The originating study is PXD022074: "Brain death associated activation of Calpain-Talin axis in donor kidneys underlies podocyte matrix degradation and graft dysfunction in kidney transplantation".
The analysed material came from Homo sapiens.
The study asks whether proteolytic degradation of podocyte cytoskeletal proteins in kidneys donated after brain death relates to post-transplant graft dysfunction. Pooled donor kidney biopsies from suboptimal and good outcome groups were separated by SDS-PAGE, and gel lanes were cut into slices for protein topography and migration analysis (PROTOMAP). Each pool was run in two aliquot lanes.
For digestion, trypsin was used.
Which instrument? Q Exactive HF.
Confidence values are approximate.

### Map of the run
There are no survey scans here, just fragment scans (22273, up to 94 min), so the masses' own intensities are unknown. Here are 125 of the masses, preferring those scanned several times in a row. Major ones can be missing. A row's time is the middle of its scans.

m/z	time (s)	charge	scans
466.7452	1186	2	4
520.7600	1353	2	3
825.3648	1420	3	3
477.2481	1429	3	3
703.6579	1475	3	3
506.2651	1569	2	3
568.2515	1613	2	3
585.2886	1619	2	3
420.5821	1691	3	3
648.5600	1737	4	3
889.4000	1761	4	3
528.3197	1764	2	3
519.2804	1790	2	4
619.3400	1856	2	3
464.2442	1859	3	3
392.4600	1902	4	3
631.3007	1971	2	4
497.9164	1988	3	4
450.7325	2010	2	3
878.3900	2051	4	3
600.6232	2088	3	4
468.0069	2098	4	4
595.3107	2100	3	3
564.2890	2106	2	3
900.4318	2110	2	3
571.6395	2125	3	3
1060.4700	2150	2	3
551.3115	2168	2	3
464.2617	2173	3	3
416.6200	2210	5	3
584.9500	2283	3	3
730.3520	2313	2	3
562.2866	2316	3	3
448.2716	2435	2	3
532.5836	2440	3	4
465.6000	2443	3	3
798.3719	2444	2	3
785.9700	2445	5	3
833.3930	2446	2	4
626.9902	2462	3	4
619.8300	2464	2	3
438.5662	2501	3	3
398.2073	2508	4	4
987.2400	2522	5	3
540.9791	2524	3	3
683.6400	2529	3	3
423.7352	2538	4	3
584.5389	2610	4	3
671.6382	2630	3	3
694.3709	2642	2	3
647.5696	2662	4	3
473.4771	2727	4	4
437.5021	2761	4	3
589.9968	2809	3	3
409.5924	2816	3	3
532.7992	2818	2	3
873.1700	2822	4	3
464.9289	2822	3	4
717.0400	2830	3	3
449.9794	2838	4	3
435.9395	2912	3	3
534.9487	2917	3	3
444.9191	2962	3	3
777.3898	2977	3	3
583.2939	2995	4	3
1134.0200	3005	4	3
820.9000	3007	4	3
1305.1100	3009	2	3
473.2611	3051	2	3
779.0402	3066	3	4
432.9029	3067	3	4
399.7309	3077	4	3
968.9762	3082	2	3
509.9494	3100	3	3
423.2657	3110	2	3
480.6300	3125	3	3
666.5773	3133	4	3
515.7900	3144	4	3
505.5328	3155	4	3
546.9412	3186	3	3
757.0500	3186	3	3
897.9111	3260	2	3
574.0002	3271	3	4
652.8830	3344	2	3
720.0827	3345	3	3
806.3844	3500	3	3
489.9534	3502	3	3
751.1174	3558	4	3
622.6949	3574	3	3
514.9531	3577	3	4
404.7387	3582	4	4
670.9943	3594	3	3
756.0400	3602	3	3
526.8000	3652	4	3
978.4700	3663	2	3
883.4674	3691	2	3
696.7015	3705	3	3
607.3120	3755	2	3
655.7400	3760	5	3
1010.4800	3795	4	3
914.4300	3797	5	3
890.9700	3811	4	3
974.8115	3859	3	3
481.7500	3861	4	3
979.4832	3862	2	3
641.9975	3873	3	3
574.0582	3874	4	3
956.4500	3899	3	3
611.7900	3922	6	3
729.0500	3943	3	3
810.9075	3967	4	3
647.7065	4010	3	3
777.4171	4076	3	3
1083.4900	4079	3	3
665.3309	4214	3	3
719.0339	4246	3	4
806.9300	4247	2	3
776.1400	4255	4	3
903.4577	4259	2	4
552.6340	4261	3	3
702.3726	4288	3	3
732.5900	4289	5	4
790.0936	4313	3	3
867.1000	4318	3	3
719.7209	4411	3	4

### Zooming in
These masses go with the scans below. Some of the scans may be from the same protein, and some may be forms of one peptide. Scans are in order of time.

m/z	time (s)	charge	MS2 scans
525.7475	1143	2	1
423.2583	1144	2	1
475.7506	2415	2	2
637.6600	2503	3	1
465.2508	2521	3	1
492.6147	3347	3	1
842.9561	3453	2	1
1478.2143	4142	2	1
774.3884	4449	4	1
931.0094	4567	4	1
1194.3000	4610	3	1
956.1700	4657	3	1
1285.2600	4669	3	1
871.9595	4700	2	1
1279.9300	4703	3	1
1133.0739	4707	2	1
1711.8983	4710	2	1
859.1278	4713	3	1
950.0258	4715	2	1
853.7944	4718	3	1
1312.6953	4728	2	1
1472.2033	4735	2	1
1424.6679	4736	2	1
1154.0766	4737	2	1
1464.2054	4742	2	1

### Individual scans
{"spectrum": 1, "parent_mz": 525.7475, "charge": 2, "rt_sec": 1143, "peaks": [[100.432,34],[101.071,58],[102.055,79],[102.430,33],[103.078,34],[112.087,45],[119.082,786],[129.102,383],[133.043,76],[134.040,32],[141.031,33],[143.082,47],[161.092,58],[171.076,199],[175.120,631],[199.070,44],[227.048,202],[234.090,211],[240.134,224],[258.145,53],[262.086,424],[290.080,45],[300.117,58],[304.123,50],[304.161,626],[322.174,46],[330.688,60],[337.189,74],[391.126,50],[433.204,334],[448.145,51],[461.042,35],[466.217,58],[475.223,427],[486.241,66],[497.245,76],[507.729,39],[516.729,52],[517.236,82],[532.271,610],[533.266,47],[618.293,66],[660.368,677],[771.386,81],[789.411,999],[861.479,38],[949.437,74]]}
Peak identities: 102.055 [immonium E]; 112.087 [immonium R-NH3]; 133.043 [immonium C(cam)]; 175.120 [y(1)]; 234.090 [a(2)]; 240.134 [internal EK-H2O]; 258.145 [internal EK]; 262.086 [b(2)]; 290.080 [internal C[+57.0215]E]; 304.161 [y(2)]; 322.174 [y(5)-NH3 2+]; 330.688 [y(5) 2+]; 391.126 [b(3)]; 433.204 [y(3)]; 466.217 [y(7)-H2O 2+]; 475.223 [y(7) 2+]; 517.236 [precursor-NH3 2+]; 532.271 [y(4)]; 618.293 [b(5)]; 660.368 [y(5)]; 789.411 [y(6)]; 949.437 [y(7)]
Ranked matches:
- TC[+57.0215]EKVEER | secure
From: Cytoplasmic dynein 1 heavy chain 1 (DYNC1H1, Q14204)

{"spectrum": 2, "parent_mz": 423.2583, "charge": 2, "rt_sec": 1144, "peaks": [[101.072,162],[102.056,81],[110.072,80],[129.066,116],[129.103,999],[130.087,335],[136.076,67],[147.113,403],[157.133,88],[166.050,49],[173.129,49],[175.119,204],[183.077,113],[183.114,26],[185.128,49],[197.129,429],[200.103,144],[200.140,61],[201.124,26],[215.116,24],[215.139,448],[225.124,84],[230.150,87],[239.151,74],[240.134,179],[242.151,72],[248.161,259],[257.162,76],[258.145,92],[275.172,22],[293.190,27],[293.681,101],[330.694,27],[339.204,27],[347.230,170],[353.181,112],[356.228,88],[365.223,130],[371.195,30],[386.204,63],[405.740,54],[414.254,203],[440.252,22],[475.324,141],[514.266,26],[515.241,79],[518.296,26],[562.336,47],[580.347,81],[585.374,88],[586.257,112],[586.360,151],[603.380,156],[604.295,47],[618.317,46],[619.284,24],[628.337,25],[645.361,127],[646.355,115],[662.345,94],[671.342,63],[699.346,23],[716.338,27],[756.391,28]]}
Peak identities: 101.072 [immonium Q]; 102.056 [a(1)]; 129.103 [y(1)-H2O]; 130.087 [y(1)-NH3]; 147.113 [y(1)]; 215.139 [a(2)]; 225.124 [b(2)-H2O]; 230.150 [y(2)-H2O]; 248.161 [y(2)]; 293.190 [y(5)-H2O 2+]; 293.681 [y(5)-NH3 2+]; 347.230 [y(3)]; 353.181 [b(3)-H2O]; 356.228 [internal QKV]; 371.195 [b(3)]; 414.254 [precursor-H2O 2+]; 475.324 [y(4)]; 580.347 [b(5)-H2O]; 585.374 [y(5)-H2O]; 586.360 [y(5)-NH3]; 603.380 [y(5)]
Ranked matches:
- EIQKVTK | secure
From: Cytoplasmic dynein 1 heavy chain 1 (DYNC1H1, Q14204)

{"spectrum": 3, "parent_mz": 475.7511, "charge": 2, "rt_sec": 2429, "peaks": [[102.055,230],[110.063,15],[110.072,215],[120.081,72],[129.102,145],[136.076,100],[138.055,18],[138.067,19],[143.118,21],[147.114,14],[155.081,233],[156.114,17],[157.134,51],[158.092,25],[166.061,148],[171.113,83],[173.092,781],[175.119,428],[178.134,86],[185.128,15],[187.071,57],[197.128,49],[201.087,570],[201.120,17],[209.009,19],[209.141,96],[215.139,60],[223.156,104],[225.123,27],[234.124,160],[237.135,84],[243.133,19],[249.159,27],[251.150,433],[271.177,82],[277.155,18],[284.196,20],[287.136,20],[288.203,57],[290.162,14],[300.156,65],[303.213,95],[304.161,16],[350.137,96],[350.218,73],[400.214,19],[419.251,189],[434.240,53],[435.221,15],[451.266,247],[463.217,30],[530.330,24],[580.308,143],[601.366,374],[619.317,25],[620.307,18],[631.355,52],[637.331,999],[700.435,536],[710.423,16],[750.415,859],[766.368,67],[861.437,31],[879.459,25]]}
Peak identities: 102.055 [immonium E]; 136.076 [immonium Y]; 143.118 [internal LG-CO]; 158.092 [y(1)-NH3]; 171.113 [internal LG]; 173.092 [a(2)]; 175.119 [y(1)]; 187.071 [internal GE]; 201.087 [b(2)]; 215.139 [internal EL-CO]; 225.123 [internal EL-H2O]; 243.133 [internal EL]; 249.159 [internal YI-CO]; 271.177 [y(2)-NH3]; 277.155 [internal YI]; 288.203 [y(2)]; 300.156 [internal ELG]; 350.137 [internal GEY]; 434.240 [y(3)-NH3]; 451.266 [y(3)]; 463.217 [internal LGEY]; 580.308 [y(4)]; 619.317 [y(5)-H2O]; 620.307 [y(5)-NH3]; 637.331 [y(5)]; 750.415 [y(6)]; 879.459 [y(7)]
Ranked matches:
- AELGEYIR | secure
From: Cytoplasmic dynein 1 heavy chain 1 (DYNC1H1, Q14204)

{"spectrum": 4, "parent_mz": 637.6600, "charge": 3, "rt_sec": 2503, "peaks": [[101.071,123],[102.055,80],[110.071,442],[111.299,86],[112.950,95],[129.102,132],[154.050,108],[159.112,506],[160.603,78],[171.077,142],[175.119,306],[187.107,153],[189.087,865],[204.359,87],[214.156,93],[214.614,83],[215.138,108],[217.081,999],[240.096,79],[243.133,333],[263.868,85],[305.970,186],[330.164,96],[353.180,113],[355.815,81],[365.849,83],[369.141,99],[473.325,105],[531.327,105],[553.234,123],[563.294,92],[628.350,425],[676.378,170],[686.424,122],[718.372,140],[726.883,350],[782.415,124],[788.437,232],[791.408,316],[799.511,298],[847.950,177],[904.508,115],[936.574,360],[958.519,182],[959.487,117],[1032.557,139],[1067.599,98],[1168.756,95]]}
Peak identities: 101.071 [immonium Q]; 102.055 [immonium E]; 110.071 [immonium H]; 129.102 [y(1)-H2O]; 189.087 [a(2)]; 215.138 [internal EL-CO]; 217.081 [b(2)]; 243.133 [internal EL]; 330.164 [b(3)]; 473.325 [y(4)]; 686.424 [y(6)]; 718.372 [y(12)-NH3 2+]; 726.883 [y(12) 2+]; 782.415 [y(13)-H2O 2+]; 791.408 [y(13) 2+]; 799.511 [y(7)]; 847.950 [y(14) 2+]; 936.574 [y(8)]; 1067.599 [y(9)]
Ranked matches:
- SELEEQQMHLNVGLRK | probable
From: Cytoplasmic dynein 1 heavy chain 1 (DYNC1H1, Q14204)

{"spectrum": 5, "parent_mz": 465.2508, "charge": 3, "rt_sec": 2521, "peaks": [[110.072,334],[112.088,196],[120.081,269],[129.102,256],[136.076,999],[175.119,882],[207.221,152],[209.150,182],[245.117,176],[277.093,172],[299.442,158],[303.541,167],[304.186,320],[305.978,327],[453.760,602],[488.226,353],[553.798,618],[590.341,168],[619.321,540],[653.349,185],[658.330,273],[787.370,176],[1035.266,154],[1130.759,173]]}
Peak identities: 112.088 [immonium R-NH3]; 136.076 [immonium Y]; 175.119 [y(1)]; 304.186 [y(4) 2+]; 453.760 [y(7) 2+]; 488.226 [b(4)]; 553.798 [y(9) 2+]; 590.341 [y(4)-NH3]; 658.330 [b(6)]; 787.370 [b(7)]
Ranked matches:
- MRAELGEYIRR | secure
From: Cytoplasmic dynein 1 heavy chain 1 (DYNC1H1, Q14204)

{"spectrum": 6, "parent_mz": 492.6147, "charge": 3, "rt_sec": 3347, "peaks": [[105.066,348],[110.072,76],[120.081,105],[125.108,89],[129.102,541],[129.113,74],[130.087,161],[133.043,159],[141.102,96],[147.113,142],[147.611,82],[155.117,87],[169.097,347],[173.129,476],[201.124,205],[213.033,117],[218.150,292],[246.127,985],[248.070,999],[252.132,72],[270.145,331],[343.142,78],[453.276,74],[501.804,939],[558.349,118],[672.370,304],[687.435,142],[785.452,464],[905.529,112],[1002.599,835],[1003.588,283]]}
Peak identities: 120.081 [immonium F]; 129.102 [y(1)-H2O]; 130.087 [y(1)-NH3]; 133.043 [immonium C(cam)]; 141.102 [internal PA-CO]; 147.113 [y(1)]; 169.097 [internal PA]; 173.129 [a(2)]; 201.124 [b(2)]; 218.150 [y(2)]; 248.070 [internal SC[+57.0215]]; 343.142 [b(3)-H2O]; 453.276 [y(8) 2+]; 501.804 [y(9) 2+]; 558.349 [y(10) 2+]; 672.370 [internal PAFKDL]; 687.435 [y(6)]; 1002.599 [y(9)]
Ranked matches:
- LSC[+57.0215]LPAFKDLIAK | secure
From: Cytoplasmic dynein 1 heavy chain 1 (DYNC1H1, Q14204)

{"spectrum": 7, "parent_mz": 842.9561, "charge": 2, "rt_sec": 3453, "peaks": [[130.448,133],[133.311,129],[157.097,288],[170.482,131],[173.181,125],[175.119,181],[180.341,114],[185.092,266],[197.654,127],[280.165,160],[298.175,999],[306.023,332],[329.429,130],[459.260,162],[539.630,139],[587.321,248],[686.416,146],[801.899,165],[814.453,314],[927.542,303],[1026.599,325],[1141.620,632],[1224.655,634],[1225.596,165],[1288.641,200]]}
Peak identities: 157.097 [a(2)]; 175.119 [y(1)]; 185.092 [b(2)]; 280.165 [b(3)-H2O]; 298.175 [b(3)]; 459.260 [y(4)]; 587.321 [y(5)]; 814.453 [y(7)]; 927.542 [y(8)]; 1026.599 [y(9)]; 1141.620 [y(10)]
Ranked matches:
- SPLVM[+15.9949]DVLNIQGVQR | secure
From: Cytoplasmic dynein 1 heavy chain 1 (DYNC1H1, Q14204)

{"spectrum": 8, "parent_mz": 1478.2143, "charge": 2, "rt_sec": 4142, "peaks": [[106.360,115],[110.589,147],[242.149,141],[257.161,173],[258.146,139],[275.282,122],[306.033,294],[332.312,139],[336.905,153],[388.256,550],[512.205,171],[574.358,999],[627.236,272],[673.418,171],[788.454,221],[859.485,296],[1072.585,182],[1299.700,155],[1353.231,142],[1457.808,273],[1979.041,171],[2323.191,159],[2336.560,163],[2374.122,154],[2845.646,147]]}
Peak identities: 242.149 [internal LQ]; 257.161 [y(2)-H2O]; 258.146 [y(2)-NH3]; 388.256 [y(3)]; 574.358 [y(5)]; 673.418 [y(6)]; 788.454 [y(7)]; 859.485 [y(8)]; 1072.585 [y(10)]; 1457.808 [y(14)]
Ranked matches:
- [+42.0106]-SEPGGGGGEDGSAGLEVSAVQNVADVSVLQK | uncertain
From: Cytoplasmic dynein 1 heavy chain 1 (DYNC1H1, Q14204), if the peptide is right

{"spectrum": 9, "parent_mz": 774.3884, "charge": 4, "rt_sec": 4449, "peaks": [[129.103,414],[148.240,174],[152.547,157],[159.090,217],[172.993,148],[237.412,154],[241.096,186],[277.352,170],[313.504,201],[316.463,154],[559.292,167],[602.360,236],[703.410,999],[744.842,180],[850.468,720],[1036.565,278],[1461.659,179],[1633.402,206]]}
Peak identities: 159.090 [immonium W]; 602.360 [y(5)]; 703.410 [y(6)]; 850.468 [y(7)]; 1036.565 [y(8)]
Ranked matches:
- EGAQKEGLMLDSHEELYKWFTSQVIR | uncertain
From: Cytoplasmic dynein 1 heavy chain 1 (DYNC1H1, Q14204), if the peptide is right

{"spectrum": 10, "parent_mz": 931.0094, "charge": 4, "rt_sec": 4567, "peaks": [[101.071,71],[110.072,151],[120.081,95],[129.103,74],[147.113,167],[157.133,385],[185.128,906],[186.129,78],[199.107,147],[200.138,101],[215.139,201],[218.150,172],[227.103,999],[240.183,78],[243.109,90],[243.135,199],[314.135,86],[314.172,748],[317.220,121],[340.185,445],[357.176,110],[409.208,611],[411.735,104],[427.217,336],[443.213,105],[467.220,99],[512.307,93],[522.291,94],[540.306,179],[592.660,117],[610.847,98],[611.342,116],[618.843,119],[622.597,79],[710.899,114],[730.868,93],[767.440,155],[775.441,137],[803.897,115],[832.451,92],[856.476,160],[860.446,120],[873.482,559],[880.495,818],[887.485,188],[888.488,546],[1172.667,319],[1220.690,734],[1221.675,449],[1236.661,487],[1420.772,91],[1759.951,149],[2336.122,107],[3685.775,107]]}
Peak identities: 101.071 [immonium Q]; 110.072 [immonium H]; 129.103 [y(1)-H2O]; 147.113 [y(1)]; 157.133 [a(2)]; 185.128 [b(2)]; 186.129 [b(2) 13C]; 199.107 [internal PE-CO]; 200.138 [y(2)-H2O]; 215.139 [internal IT]; 218.150 [y(2)]; 227.103 [internal PE]; 243.109 [internal QN]; 243.135 [internal EL]; 314.172 [b(3)]; 317.220 [y(3)]; 340.185 [internal EIP]; 357.176 [internal NIE]; 427.217 [internal PEIS]; 443.213 [internal AELE]; 540.306 [internal PEISL]; 610.847 [y(11) 2+]; 611.342 [y(11) 2+ 13C]; 618.843 [b(11) 2+]; 710.899 [y(13) 2+]; 767.440 [y(14) 2+]; 856.476 [y(8)-NH3]; 860.446 [b(15) 2+]; 873.482 [y(8)]; 880.495 [y(16) 2+]; 1172.667 [b(11)-CH4SO]; 1220.690 [y(11)]; 1236.661 [b(11)]; 1420.772 [y(13)]; 1759.951 [y(16)]
Ranked matches:
- IAELEM[+15.9949]GLLHLQQNIEIPEISLPIHPMITNVAK | probable
From: Cytoplasmic dynein 1 heavy chain 1 (DYNC1H1, Q14204)

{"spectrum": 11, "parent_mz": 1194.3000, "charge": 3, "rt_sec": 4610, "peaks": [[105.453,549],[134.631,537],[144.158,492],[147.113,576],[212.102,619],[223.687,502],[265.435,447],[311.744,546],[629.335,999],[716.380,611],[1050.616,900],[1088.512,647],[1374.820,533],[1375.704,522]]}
Peak identities: 147.113 [y(1)]; 212.102 [internal PN]; 629.335 [y(5)]; 716.380 [y(6)]; 1050.616 [b(10)]; 1088.512 [y(9)]; 1374.820 [b(13)]
Ranked matches:
- RITTVPLPTAPNIPIIDYEVSISGEWSPWQAK at M+2 | uncertain
From: Cytoplasmic dynein 1 heavy chain 1 (DYNC1H1, Q14204), if the peptide is right

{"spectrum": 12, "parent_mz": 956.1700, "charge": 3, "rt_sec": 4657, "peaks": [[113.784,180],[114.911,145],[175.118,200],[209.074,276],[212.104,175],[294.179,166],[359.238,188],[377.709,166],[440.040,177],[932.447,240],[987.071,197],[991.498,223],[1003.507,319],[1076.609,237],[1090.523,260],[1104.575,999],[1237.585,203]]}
Peak identities: 175.118 [y(1)]; 359.238 [y(3)]; 991.498 [b(8)]; 1003.507 [y(9)]; 1090.523 [y(10)]; 1104.575 [b(9)]; 1237.585 [y(11)]
Ranked matches:
- SIIMRENFIPTIVNFSAEEISDAIR at M+1 | probable
From: Cytoplasmic dynein 1 heavy chain 1 (DYNC1H1, Q14204)

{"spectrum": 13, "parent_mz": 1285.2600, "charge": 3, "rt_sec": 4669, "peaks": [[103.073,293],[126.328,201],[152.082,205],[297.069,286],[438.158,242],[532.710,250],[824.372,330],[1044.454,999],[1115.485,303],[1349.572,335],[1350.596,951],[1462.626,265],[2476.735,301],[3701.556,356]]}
Peak identities: 824.372 [y(6)]; 1044.454 [y(8)]; 1115.485 [y(9)]; 1349.572 [y(11)]
Ranked matches:
- TSETFKNQM[+15.9949]STIAGDC[+57.0215]LLSAAFIAYAGYFDQQMR at M+2 | outside chance
- TSETFKN[+0.9840]QM[+15.9949]STIAGDC[+57.0215]LLSAAFIAYAGYFDQQMR at M+1 | outside chance
- TSETFKNQ[+0.9840]M[+15.9949]STIAGDC[+57.0215]LLSAAFIAYAGYFDQQMR at M+1 | outside chance
The extra dalton could be deamidation or an isotope peak.
From: Cytoplasmic dynein 1 heavy chain 1 (DYNC1H1, Q14204), if the peptide is right

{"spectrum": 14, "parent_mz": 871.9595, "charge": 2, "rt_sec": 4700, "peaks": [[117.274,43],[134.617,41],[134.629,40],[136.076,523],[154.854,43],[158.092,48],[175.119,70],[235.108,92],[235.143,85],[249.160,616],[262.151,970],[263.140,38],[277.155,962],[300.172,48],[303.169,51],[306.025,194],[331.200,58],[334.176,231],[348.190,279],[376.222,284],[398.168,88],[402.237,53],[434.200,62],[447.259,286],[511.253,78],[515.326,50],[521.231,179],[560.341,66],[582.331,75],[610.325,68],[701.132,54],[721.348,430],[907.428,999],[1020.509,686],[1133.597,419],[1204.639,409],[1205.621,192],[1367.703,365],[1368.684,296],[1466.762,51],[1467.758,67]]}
Peak identities: 136.076 [immonium Y]; 158.092 [y(1)-NH3]; 175.119 [y(1)]; 235.108 [internal YA]; 235.143 [internal VY-CO]; 249.160 [a(2)]; 262.151 [y(2)]; 263.140 [internal VY]; 277.155 [b(2)]; 300.172 [internal LW]; 334.176 [internal VYA]; 348.190 [internal YAI]; 376.222 [b(3)]; 434.200 [y(4)]; 447.259 [internal LVYA]; 521.231 [y(5)]; 582.331 [a(5)]; 610.325 [b(5)]; 721.348 [y(7)]; 907.428 [y(8)]; 1020.509 [y(9)]; 1133.597 [y(10)]; 1204.639 [y(11)]; 1367.703 [y(12)]; 1466.762 [y(13)]; 1467.758 [y(13) 13C]
Ranked matches:
- YLVYAILWSLSGDSR | secure
From: Cytoplasmic dynein 1 heavy chain 1 (DYNC1H1, Q14204)

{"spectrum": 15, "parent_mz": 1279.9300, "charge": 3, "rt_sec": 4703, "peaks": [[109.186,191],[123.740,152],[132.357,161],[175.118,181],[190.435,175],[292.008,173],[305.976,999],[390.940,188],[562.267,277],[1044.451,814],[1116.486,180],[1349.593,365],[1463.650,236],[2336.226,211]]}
Peak identities: 175.118 [y(1)]; 562.267 [y(4)]; 1044.451 [y(8)]; 1349.593 [y(11)]
Ranked matches:
- TSETFKNQMSTIAGDC[+57.0215]LLSAAFIAYAGYFDQQMR at M+2 | uncertain
- TSETFKN[+0.9840]QMSTIAGDC[+57.0215]LLSAAFIAYAGYFDQQMR at M+1 | outside chance
The extra dalton could be deamidation or an isotope peak.
From: Cytoplasmic dynein 1 heavy chain 1 (DYNC1H1, Q14204), if the peptide is right

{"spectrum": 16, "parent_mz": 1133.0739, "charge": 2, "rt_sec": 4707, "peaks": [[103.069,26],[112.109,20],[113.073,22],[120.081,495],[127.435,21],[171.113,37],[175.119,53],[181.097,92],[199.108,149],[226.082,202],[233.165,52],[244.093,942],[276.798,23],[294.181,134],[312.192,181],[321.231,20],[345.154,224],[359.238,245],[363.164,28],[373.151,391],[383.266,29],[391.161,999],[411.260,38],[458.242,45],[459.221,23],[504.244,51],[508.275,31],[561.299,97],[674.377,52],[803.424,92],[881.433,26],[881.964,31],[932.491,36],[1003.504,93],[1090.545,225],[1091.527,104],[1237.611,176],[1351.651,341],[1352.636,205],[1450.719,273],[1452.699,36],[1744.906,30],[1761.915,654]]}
Peak identities: 120.081 [immonium F]; 171.113 [internal PT-CO]; 175.119 [y(1)]; 181.097 [internal PT-H2O]; 199.108 [internal PT]; 226.082 [b(2)-H2O]; 244.093 [b(2)]; 294.181 [internal IPT-H2O]; 312.192 [internal IPT]; 359.238 [y(3)]; 363.164 [a(3)]; 373.151 [b(3)-H2O]; 391.161 [b(3)]; 411.260 [internal PTIV]; 504.244 [b(4)]; 561.299 [y(5)]; 674.377 [y(6)]; 803.424 [y(7)]; 1003.504 [y(9)]; 1090.545 [y(10)]; 1237.611 [y(11)]; 1351.651 [y(12)]; 1450.719 [y(13)]; 1761.915 [y(16)]
Ranked matches:
- ENFIPTIVNFSAEEISDAIR | secure
From: Cytoplasmic dynein 1 heavy chain 1 (DYNC1H1, Q14204)

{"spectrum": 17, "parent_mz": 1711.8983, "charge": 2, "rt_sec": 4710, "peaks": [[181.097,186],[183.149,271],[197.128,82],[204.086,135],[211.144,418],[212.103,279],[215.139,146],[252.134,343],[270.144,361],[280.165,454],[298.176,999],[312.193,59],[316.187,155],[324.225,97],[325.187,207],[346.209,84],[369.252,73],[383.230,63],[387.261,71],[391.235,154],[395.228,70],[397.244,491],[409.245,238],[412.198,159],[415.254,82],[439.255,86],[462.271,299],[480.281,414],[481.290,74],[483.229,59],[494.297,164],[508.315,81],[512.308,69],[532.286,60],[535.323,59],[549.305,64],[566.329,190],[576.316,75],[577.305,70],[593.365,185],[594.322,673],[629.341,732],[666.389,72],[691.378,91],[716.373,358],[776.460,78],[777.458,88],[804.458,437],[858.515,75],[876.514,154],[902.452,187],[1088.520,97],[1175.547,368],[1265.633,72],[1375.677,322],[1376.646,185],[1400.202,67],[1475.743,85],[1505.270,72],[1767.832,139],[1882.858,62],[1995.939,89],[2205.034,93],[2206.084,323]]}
Peak identities: 197.128 [b(2)-H2O]; 215.139 [b(2)]; 252.134 [internal PTA-H2O]; 270.144 [internal PTA]; 298.176 [b(3)-H2O]; 312.193 [internal LPT]; 316.187 [b(3)]; 325.187 [internal PNI]; 346.209 [y(3)]; 383.230 [internal LPTA]; 387.261 [a(4)]; 397.244 [b(4)-H2O]; 409.245 [internal PLPT]; 412.198 [internal PWQ]; 415.254 [b(4)]; 439.255 [internal PIID]; 480.281 [internal PLPTA]; 494.297 [b(5)-H2O]; 512.308 [b(5)]; 532.286 [y(4)]; 535.323 [internal PNIPI]; 594.322 [internal PTAPNI]; 629.341 [y(5)]; 716.373 [y(6)]; 876.514 [b(9)-H2O]; 902.452 [y(7)]; 1088.520 [y(9)]; 1175.547 [y(10)]
Ranked matches:
- ITTVPLPTAPNIPIIDYEVSISGEWSPWQAK | probable
From: Cytoplasmic dynein 1 heavy chain 1 (DYNC1H1, Q14204)

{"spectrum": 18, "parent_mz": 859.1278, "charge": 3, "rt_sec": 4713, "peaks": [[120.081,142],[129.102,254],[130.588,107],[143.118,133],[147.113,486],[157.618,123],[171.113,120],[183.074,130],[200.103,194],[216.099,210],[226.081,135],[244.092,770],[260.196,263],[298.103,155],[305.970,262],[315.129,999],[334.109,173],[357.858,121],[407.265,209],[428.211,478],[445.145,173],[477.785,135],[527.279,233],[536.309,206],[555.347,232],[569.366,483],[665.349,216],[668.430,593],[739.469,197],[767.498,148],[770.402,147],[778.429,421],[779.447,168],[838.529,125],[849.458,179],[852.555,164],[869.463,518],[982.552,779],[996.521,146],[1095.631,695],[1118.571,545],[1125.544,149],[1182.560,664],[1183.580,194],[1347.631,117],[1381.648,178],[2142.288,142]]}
Peak identities: 120.081 [immonium F]; 129.102 [y(1)-H2O]; 143.118 [internal VA-CO]; 147.113 [y(1)]; 171.113 [internal VA]; 200.103 [internal AQ]; 216.099 [a(2)]; 226.081 [b(2)-H2O]; 244.092 [b(2)]; 260.196 [y(2)]; 298.103 [b(3)-NH3]; 315.129 [b(3)]; 407.265 [y(3)]; 428.211 [b(4)]; 527.279 [b(5)]; 536.309 [y(4)]; 665.349 [y(5)]; 770.402 [b(7)]; 778.429 [y(6)]; 849.458 [y(7)]; 869.463 [b(8)]; 982.552 [b(9)]; 996.521 [y(8)]; 1095.631 [b(10)]; 1118.571 [y(10)-CH4SO]; 1125.544 [y(9)]; 1182.560 [y(10)]; 1381.648 [y(12)]
Ranked matches:
- NEAIVKDVLLVAQGEM[+15.9949]ALEEFLK | secure
From: Cytoplasmic dynein 1 heavy chain 1 (DYNC1H1, Q14204)

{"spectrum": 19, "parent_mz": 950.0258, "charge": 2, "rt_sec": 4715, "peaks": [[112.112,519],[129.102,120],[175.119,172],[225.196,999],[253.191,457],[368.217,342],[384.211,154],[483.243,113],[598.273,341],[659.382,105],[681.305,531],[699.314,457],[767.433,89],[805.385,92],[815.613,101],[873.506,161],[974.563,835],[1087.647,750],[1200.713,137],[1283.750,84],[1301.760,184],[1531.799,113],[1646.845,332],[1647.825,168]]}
Peak identities: 112.112 [a(1)]; 175.119 [y(1)]; 225.196 [a(2)]; 253.191 [b(2)]; 368.217 [b(3)]; 483.243 [b(4)]; 598.273 [b(5)]; 659.382 [y(5)]; 681.305 [b(6)-H2O]; 699.314 [b(6)]; 873.506 [y(7)]; 974.563 [y(8)]; 1087.647 [y(9)]; 1200.713 [y(10)]; 1283.750 [y(11)-H2O]; 1301.760 [y(11)]; 1646.845 [y(14)]
Ranked matches:
- [+26.0157]-ILDDDTIITTLENLKR | probable
From: Cytoplasmic dynein 1 heavy chain 1 (DYNC1H1, Q14204)

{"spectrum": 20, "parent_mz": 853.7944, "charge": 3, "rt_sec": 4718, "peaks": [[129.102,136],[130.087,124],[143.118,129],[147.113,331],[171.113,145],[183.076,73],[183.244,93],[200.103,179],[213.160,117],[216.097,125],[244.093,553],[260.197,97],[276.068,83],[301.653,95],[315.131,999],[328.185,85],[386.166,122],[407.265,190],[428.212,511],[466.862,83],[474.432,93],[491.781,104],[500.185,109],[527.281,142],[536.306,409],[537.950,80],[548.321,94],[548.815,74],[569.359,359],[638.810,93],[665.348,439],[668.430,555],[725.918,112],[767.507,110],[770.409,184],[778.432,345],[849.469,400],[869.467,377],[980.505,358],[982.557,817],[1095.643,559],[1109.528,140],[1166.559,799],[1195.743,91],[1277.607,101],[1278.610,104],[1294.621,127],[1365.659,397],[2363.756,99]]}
Relative to scan 18, the neutral mass is about 16.00 Da lighter. The peaks in common include scan 18's b(10), y(1), y(2), y(3), y(4), y(5), y(6) and y(7). Moved by the same mass: that scan's y(8) to 980.505, y(10) to 1166.559, y(12) to 1365.659.
Peak identities: 129.102 [y(1)-H2O]; 130.087 [y(1)-NH3]; 143.118 [internal VA-CO]; 147.113 [y(1)]; 171.113 [internal VA]; 200.103 [internal AQ]; 213.160 [internal IV]; 216.097 [a(2)]; 244.093 [b(2)]; 260.197 [y(2)]; 315.131 [b(3)]; 328.185 [internal DVL]; 386.166 [internal AQGE]; 407.265 [y(3)]; 428.212 [b(4)]; 491.781 [b(9) 2+]; 527.281 [b(5)]; 536.306 [y(4)]; 548.321 [b(10) 2+]; 638.810 [y(11)-H2O 2+]; 665.348 [y(5)]; 725.918 [b(14) 2+]; 770.409 [b(7)]; 778.432 [y(6)]; 849.469 [y(7)]; 869.467 [b(8)]; 980.505 [y(8)]; 982.557 [b(9)]; 1095.643 [b(10)]; 1166.559 [y(10)]; 1277.607 [y(11)-NH3]; 1278.610 [y(11)-NH3 13C]; 1294.621 [y(11)]; 1365.659 [y(12)]
Ranked matches:
- NEAIVKDVLLVAQGEMALEEFLK | secure
From: Cytoplasmic dynein 1 heavy chain 1 (DYNC1H1, Q14204)

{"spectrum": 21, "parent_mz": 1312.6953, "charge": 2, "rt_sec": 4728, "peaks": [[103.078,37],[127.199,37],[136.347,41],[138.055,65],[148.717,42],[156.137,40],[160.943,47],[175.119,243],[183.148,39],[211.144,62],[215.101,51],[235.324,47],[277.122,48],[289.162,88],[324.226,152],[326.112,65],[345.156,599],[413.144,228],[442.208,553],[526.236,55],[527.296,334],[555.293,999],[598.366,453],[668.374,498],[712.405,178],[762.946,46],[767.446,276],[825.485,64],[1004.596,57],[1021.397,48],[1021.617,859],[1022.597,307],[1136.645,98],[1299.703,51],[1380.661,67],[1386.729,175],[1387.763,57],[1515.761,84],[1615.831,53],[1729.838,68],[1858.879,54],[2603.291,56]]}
Peak identities: 175.119 [y(1)]; 183.148 [internal PL-CO]; 211.144 [internal PL]; 215.101 [internal DV]; 289.162 [y(2)]; 324.226 [internal PLL]; 345.156 [b(3)]; 442.208 [b(4)]; 527.296 [a(5)]; 555.293 [b(5)]; 598.366 [y(5)]; 668.374 [b(6)]; 712.405 [y(6)]; 767.446 [b(7)]; 825.485 [y(7)]; 1004.596 [y(9)-NH3]; 1021.617 [y(9)]; 1136.645 [y(10)]; 1299.703 [y(11)]; 1386.729 [y(12)]; 1515.761 [y(13)]
Ranked matches:
- [+26.0157]-FGNPLLVQDVESYDPVLNPVLNR | probable
From: Cytoplasmic dynein 1 heavy chain 1 (DYNC1H1, Q14204)

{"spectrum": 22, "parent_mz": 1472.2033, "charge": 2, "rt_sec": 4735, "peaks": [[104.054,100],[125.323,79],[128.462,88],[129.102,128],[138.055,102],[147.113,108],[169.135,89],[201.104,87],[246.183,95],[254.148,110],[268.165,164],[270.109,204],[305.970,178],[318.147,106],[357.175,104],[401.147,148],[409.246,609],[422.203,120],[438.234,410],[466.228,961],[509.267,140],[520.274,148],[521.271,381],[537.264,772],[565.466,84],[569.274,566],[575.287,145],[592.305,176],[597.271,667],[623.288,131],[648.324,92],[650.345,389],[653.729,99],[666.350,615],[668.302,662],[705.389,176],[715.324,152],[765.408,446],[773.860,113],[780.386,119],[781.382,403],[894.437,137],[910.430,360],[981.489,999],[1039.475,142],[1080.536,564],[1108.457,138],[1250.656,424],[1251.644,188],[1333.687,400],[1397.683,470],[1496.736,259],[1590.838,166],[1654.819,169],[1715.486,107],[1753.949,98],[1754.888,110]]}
Peak identities: 104.054 [immonium M]; 129.102 [y(1)-H2O]; 147.113 [y(1)]; 201.104 [a(2)]; 246.183 [y(2)]; 254.148 [internal GPV]; 268.165 [internal PVA]; 270.109 [internal PDG]; 318.147 [internal AVM[+15.9949]]; 357.175 [internal VEQ]; 401.147 [b(4)]; 409.246 [y(3)]; 466.228 [internal PDGPV]; 520.274 [y(4)-NH3]; 537.264 [internal PDGPVA]; 569.274 [a(6)]; 597.271 [b(6)]; 648.324 [y(5)-H2O]; 666.350 [y(5)]; 668.302 [b(7)]; 765.408 [y(6)]; 781.382 [b(8)]; 910.430 [b(9)]; 981.489 [y(8)]; 1039.475 [b(10)]; 1080.536 [y(9)]; 1250.656 [y(11)]; 1333.687 [y(12)-CH4SO]; 1397.683 [y(12)]; 1590.838 [y(15)-CH4SO]; 1654.819 [y(15)]
Ranked matches:
- MPDGPVALEESYSAVM[+15.9949]GIVSEVEQYVK | secure
From: Cytoplasmic dynein 1 heavy chain 1 (DYNC1H1, Q14204)

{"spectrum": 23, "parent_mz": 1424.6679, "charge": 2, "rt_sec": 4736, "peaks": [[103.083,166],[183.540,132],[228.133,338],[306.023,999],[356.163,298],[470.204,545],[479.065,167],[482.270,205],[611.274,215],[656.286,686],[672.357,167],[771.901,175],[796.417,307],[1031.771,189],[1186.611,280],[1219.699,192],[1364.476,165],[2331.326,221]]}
Peak identities: 228.133 [internal LN]; 356.163 [b(3)]; 470.204 [b(4)]; 656.286 [b(5)]; 796.417 [y(7)]; 1186.611 [y(10)]
Ranked matches:
- C[+39.9949]VLNWFGDWSTEALYQVGKEFTSK | uncertain
From: Cytoplasmic dynein 1 heavy chain 1 (DYNC1H1, Q14204), if the peptide is right

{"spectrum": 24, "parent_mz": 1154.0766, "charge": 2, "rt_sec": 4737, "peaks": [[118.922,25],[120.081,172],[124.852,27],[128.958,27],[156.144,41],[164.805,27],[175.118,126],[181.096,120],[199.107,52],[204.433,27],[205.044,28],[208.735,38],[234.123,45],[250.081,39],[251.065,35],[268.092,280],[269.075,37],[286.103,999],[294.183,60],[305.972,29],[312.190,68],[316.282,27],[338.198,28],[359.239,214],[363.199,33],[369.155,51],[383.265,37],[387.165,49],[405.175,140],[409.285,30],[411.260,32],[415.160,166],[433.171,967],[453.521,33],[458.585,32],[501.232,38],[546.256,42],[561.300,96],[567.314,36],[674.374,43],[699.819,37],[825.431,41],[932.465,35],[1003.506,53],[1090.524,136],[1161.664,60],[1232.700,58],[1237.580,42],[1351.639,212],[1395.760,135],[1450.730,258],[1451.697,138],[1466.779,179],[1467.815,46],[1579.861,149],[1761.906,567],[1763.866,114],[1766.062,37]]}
Relative to scan 16, the neutral mass is about 42.01 Da heavier. Recurring here: scan 16's y(3), y(5), y(6), y(9), y(10), y(12), y(13) and y(16). Shifted by that mass: scan 16's b(2) to 286.103, b(3) to 433.171, b(4) to 546.256.
Peak identities: 120.081 [immonium F]; 175.118 [y(1)]; 181.096 [internal PT-H2O]; 199.107 [internal PT]; 268.092 [b(2)-H2O]; 269.075 [b(2)-NH3]; 286.103 [b(2)]; 294.183 [internal IPT-H2O]; 312.190 [internal IPT]; 359.239 [y(3)]; 405.175 [a(3)]; 411.260 [internal PTIV]; 415.160 [b(3)-H2O]; 433.171 [b(3)]; 546.256 [b(4)]; 561.300 [y(5)]; 674.374 [y(6)]; 932.465 [y(8)]; 1003.506 [y(9)]; 1090.524 [y(10)]; 1351.639 [y(12)]; 1450.730 [y(13)]; 1761.906 [y(16)]
Ranked matches:
- [+42.0106]-ENFIPTIVNFSAEEISDAIR | probable
From: Cytoplasmic dynein 1 heavy chain 1 (DYNC1H1, Q14204)

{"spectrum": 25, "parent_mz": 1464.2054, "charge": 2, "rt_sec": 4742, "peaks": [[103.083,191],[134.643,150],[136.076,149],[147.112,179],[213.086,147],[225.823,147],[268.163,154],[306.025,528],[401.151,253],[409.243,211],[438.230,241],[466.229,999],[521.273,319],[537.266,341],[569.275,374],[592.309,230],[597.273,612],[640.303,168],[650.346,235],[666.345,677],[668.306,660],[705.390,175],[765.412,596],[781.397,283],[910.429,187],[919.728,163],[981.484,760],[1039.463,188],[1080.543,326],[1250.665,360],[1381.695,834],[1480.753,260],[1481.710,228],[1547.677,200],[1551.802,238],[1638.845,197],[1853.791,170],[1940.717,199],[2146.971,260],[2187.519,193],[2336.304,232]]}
Against scan 22, this peptide measures about 16.00 Da lighter. Recurring here: that scan's b(10), y(1), y(3), y(5), y(6), y(8), y(9) and y(11). Moved by the same mass: that scan's y(12) to 1381.695, y(15) to 1638.845.
Peak identities: 136.076 [immonium Y]; 147.112 [y(1)]; 213.086 [internal PD]; 268.163 [internal PVA]; 401.151 [b(4)]; 409.243 [y(3)]; 466.229 [internal PDGPV]; 537.266 [internal PDGPVA]; 569.275 [a(6)]; 597.273 [b(6)]; 666.345 [y(5)]; 668.306 [b(7)]; 765.412 [y(6)]; 781.397 [b(8)]; 910.429 [b(9)]; 981.484 [y(8)]; 1039.463 [b(10)]; 1080.543 [y(9)]; 1250.665 [y(11)]; 1381.695 [y(12)]; 1480.753 [y(13)]; 1551.802 [y(14)]; 1638.845 [y(15)]
Ranked matches:
- MPDGPVALEESYSAVMGIVSEVEQYVK | secure
From: Cytoplasmic dynein 1 heavy chain 1 (DYNC1H1, Q14204)

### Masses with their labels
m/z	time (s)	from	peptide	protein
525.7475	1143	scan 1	TC[+57.0215]EKVEER	DYNC1H1
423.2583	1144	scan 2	EIQKVTK	DYNC1H1
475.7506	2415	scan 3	AELGEYIR	DYNC1H1
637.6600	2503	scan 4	SELEEQQMHLNVGLRK	DYNC1H1
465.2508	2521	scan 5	MRAELGEYIRR	DYNC1H1
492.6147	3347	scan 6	LSC[+57.0215]LPAFKDLIAK	DYNC1H1
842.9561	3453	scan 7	SPLVM[+15.9949]DVLNIQGVQR	DYNC1H1
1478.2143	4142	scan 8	[+42.0106]-SEPGGGGGEDGSAGLEVSAVQNVADVSVLQK (uncertain)	DYNC1H1, if the peptide is right
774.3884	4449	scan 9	EGAQKEGLMLDSHEELYKWFTSQVIR (uncertain)	DYNC1H1, if the peptide is right
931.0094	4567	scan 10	IAELEM[+15.9949]GLLHLQQNIEIPEISLPIHPMITNVAK	DYNC1H1
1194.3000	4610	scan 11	RITTVPLPTAPNIPIIDYEVSISGEWSPWQAK at M+2 (uncertain)	DYNC1H1, if the peptide is right
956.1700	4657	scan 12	SIIMRENFIPTIVNFSAEEISDAIR at M+1	DYNC1H1
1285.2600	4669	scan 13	TSETFKNQM[+15.9949]STIAGDC[+57.0215]LLSAAFIAYAGYFDQQMR at M+2 (only a guess)	DYNC1H1, if the peptide is right
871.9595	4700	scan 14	YLVYAILWSLSGDSR	DYNC1H1
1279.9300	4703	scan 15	TSETFKNQMSTIAGDC[+57.0215]LLSAAFIAYAGYFDQQMR at M+2 (only a guess)	DYNC1H1, if the peptide is right
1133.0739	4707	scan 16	ENFIPTIVNFSAEEISDAIR	DYNC1H1
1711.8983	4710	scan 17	ITTVPLPTAPNIPIIDYEVSISGEWSPWQAK	DYNC1H1
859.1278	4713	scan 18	NEAIVKDVLLVAQGEM[+15.9949]ALEEFLK	DYNC1H1
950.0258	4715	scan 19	[+26.0157]-ILDDDTIITTLENLKR	DYNC1H1
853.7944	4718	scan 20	NEAIVKDVLLVAQGEMALEEFLK	DYNC1H1
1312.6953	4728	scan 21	[+26.0157]-FGNPLLVQDVESYDPVLNPVLNR	DYNC1H1
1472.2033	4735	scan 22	MPDGPVALEESYSAVM[+15.9949]GIVSEVEQYVK	DYNC1H1
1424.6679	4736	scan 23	C[+39.9949]VLNWFGDWSTEALYQVGKEFTSK (only a guess)	DYNC1H1, if the peptide is right
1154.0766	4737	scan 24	[+42.0106]-ENFIPTIVNFSAEEISDAIR	DYNC1H1
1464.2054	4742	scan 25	MPDGPVALEESYSAVMGIVSEVEQYVK	DYNC1H1

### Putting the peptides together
- Scans 1, 2, 3, 4, 5, 6, 7, 10, 12, 14, 16, 17, 18, 19, 20, 21, 22, 24 and 25: 16 peptides of Cytoplasmic dynein 1 heavy chain 1 (DYNC1H1, Q14204). These scans cover residues 186-218, 255-261, 791-798, 1026-1052, 1442-1464, 1585-1599, 2493-2507, 2510-2551, 3192-3207, 3340-3364, 3629-3651, 3760-3775 and 3938-3950 of its 4646 residues. Scans 8, 9, 11, 13, 15 and 23 may belong here too.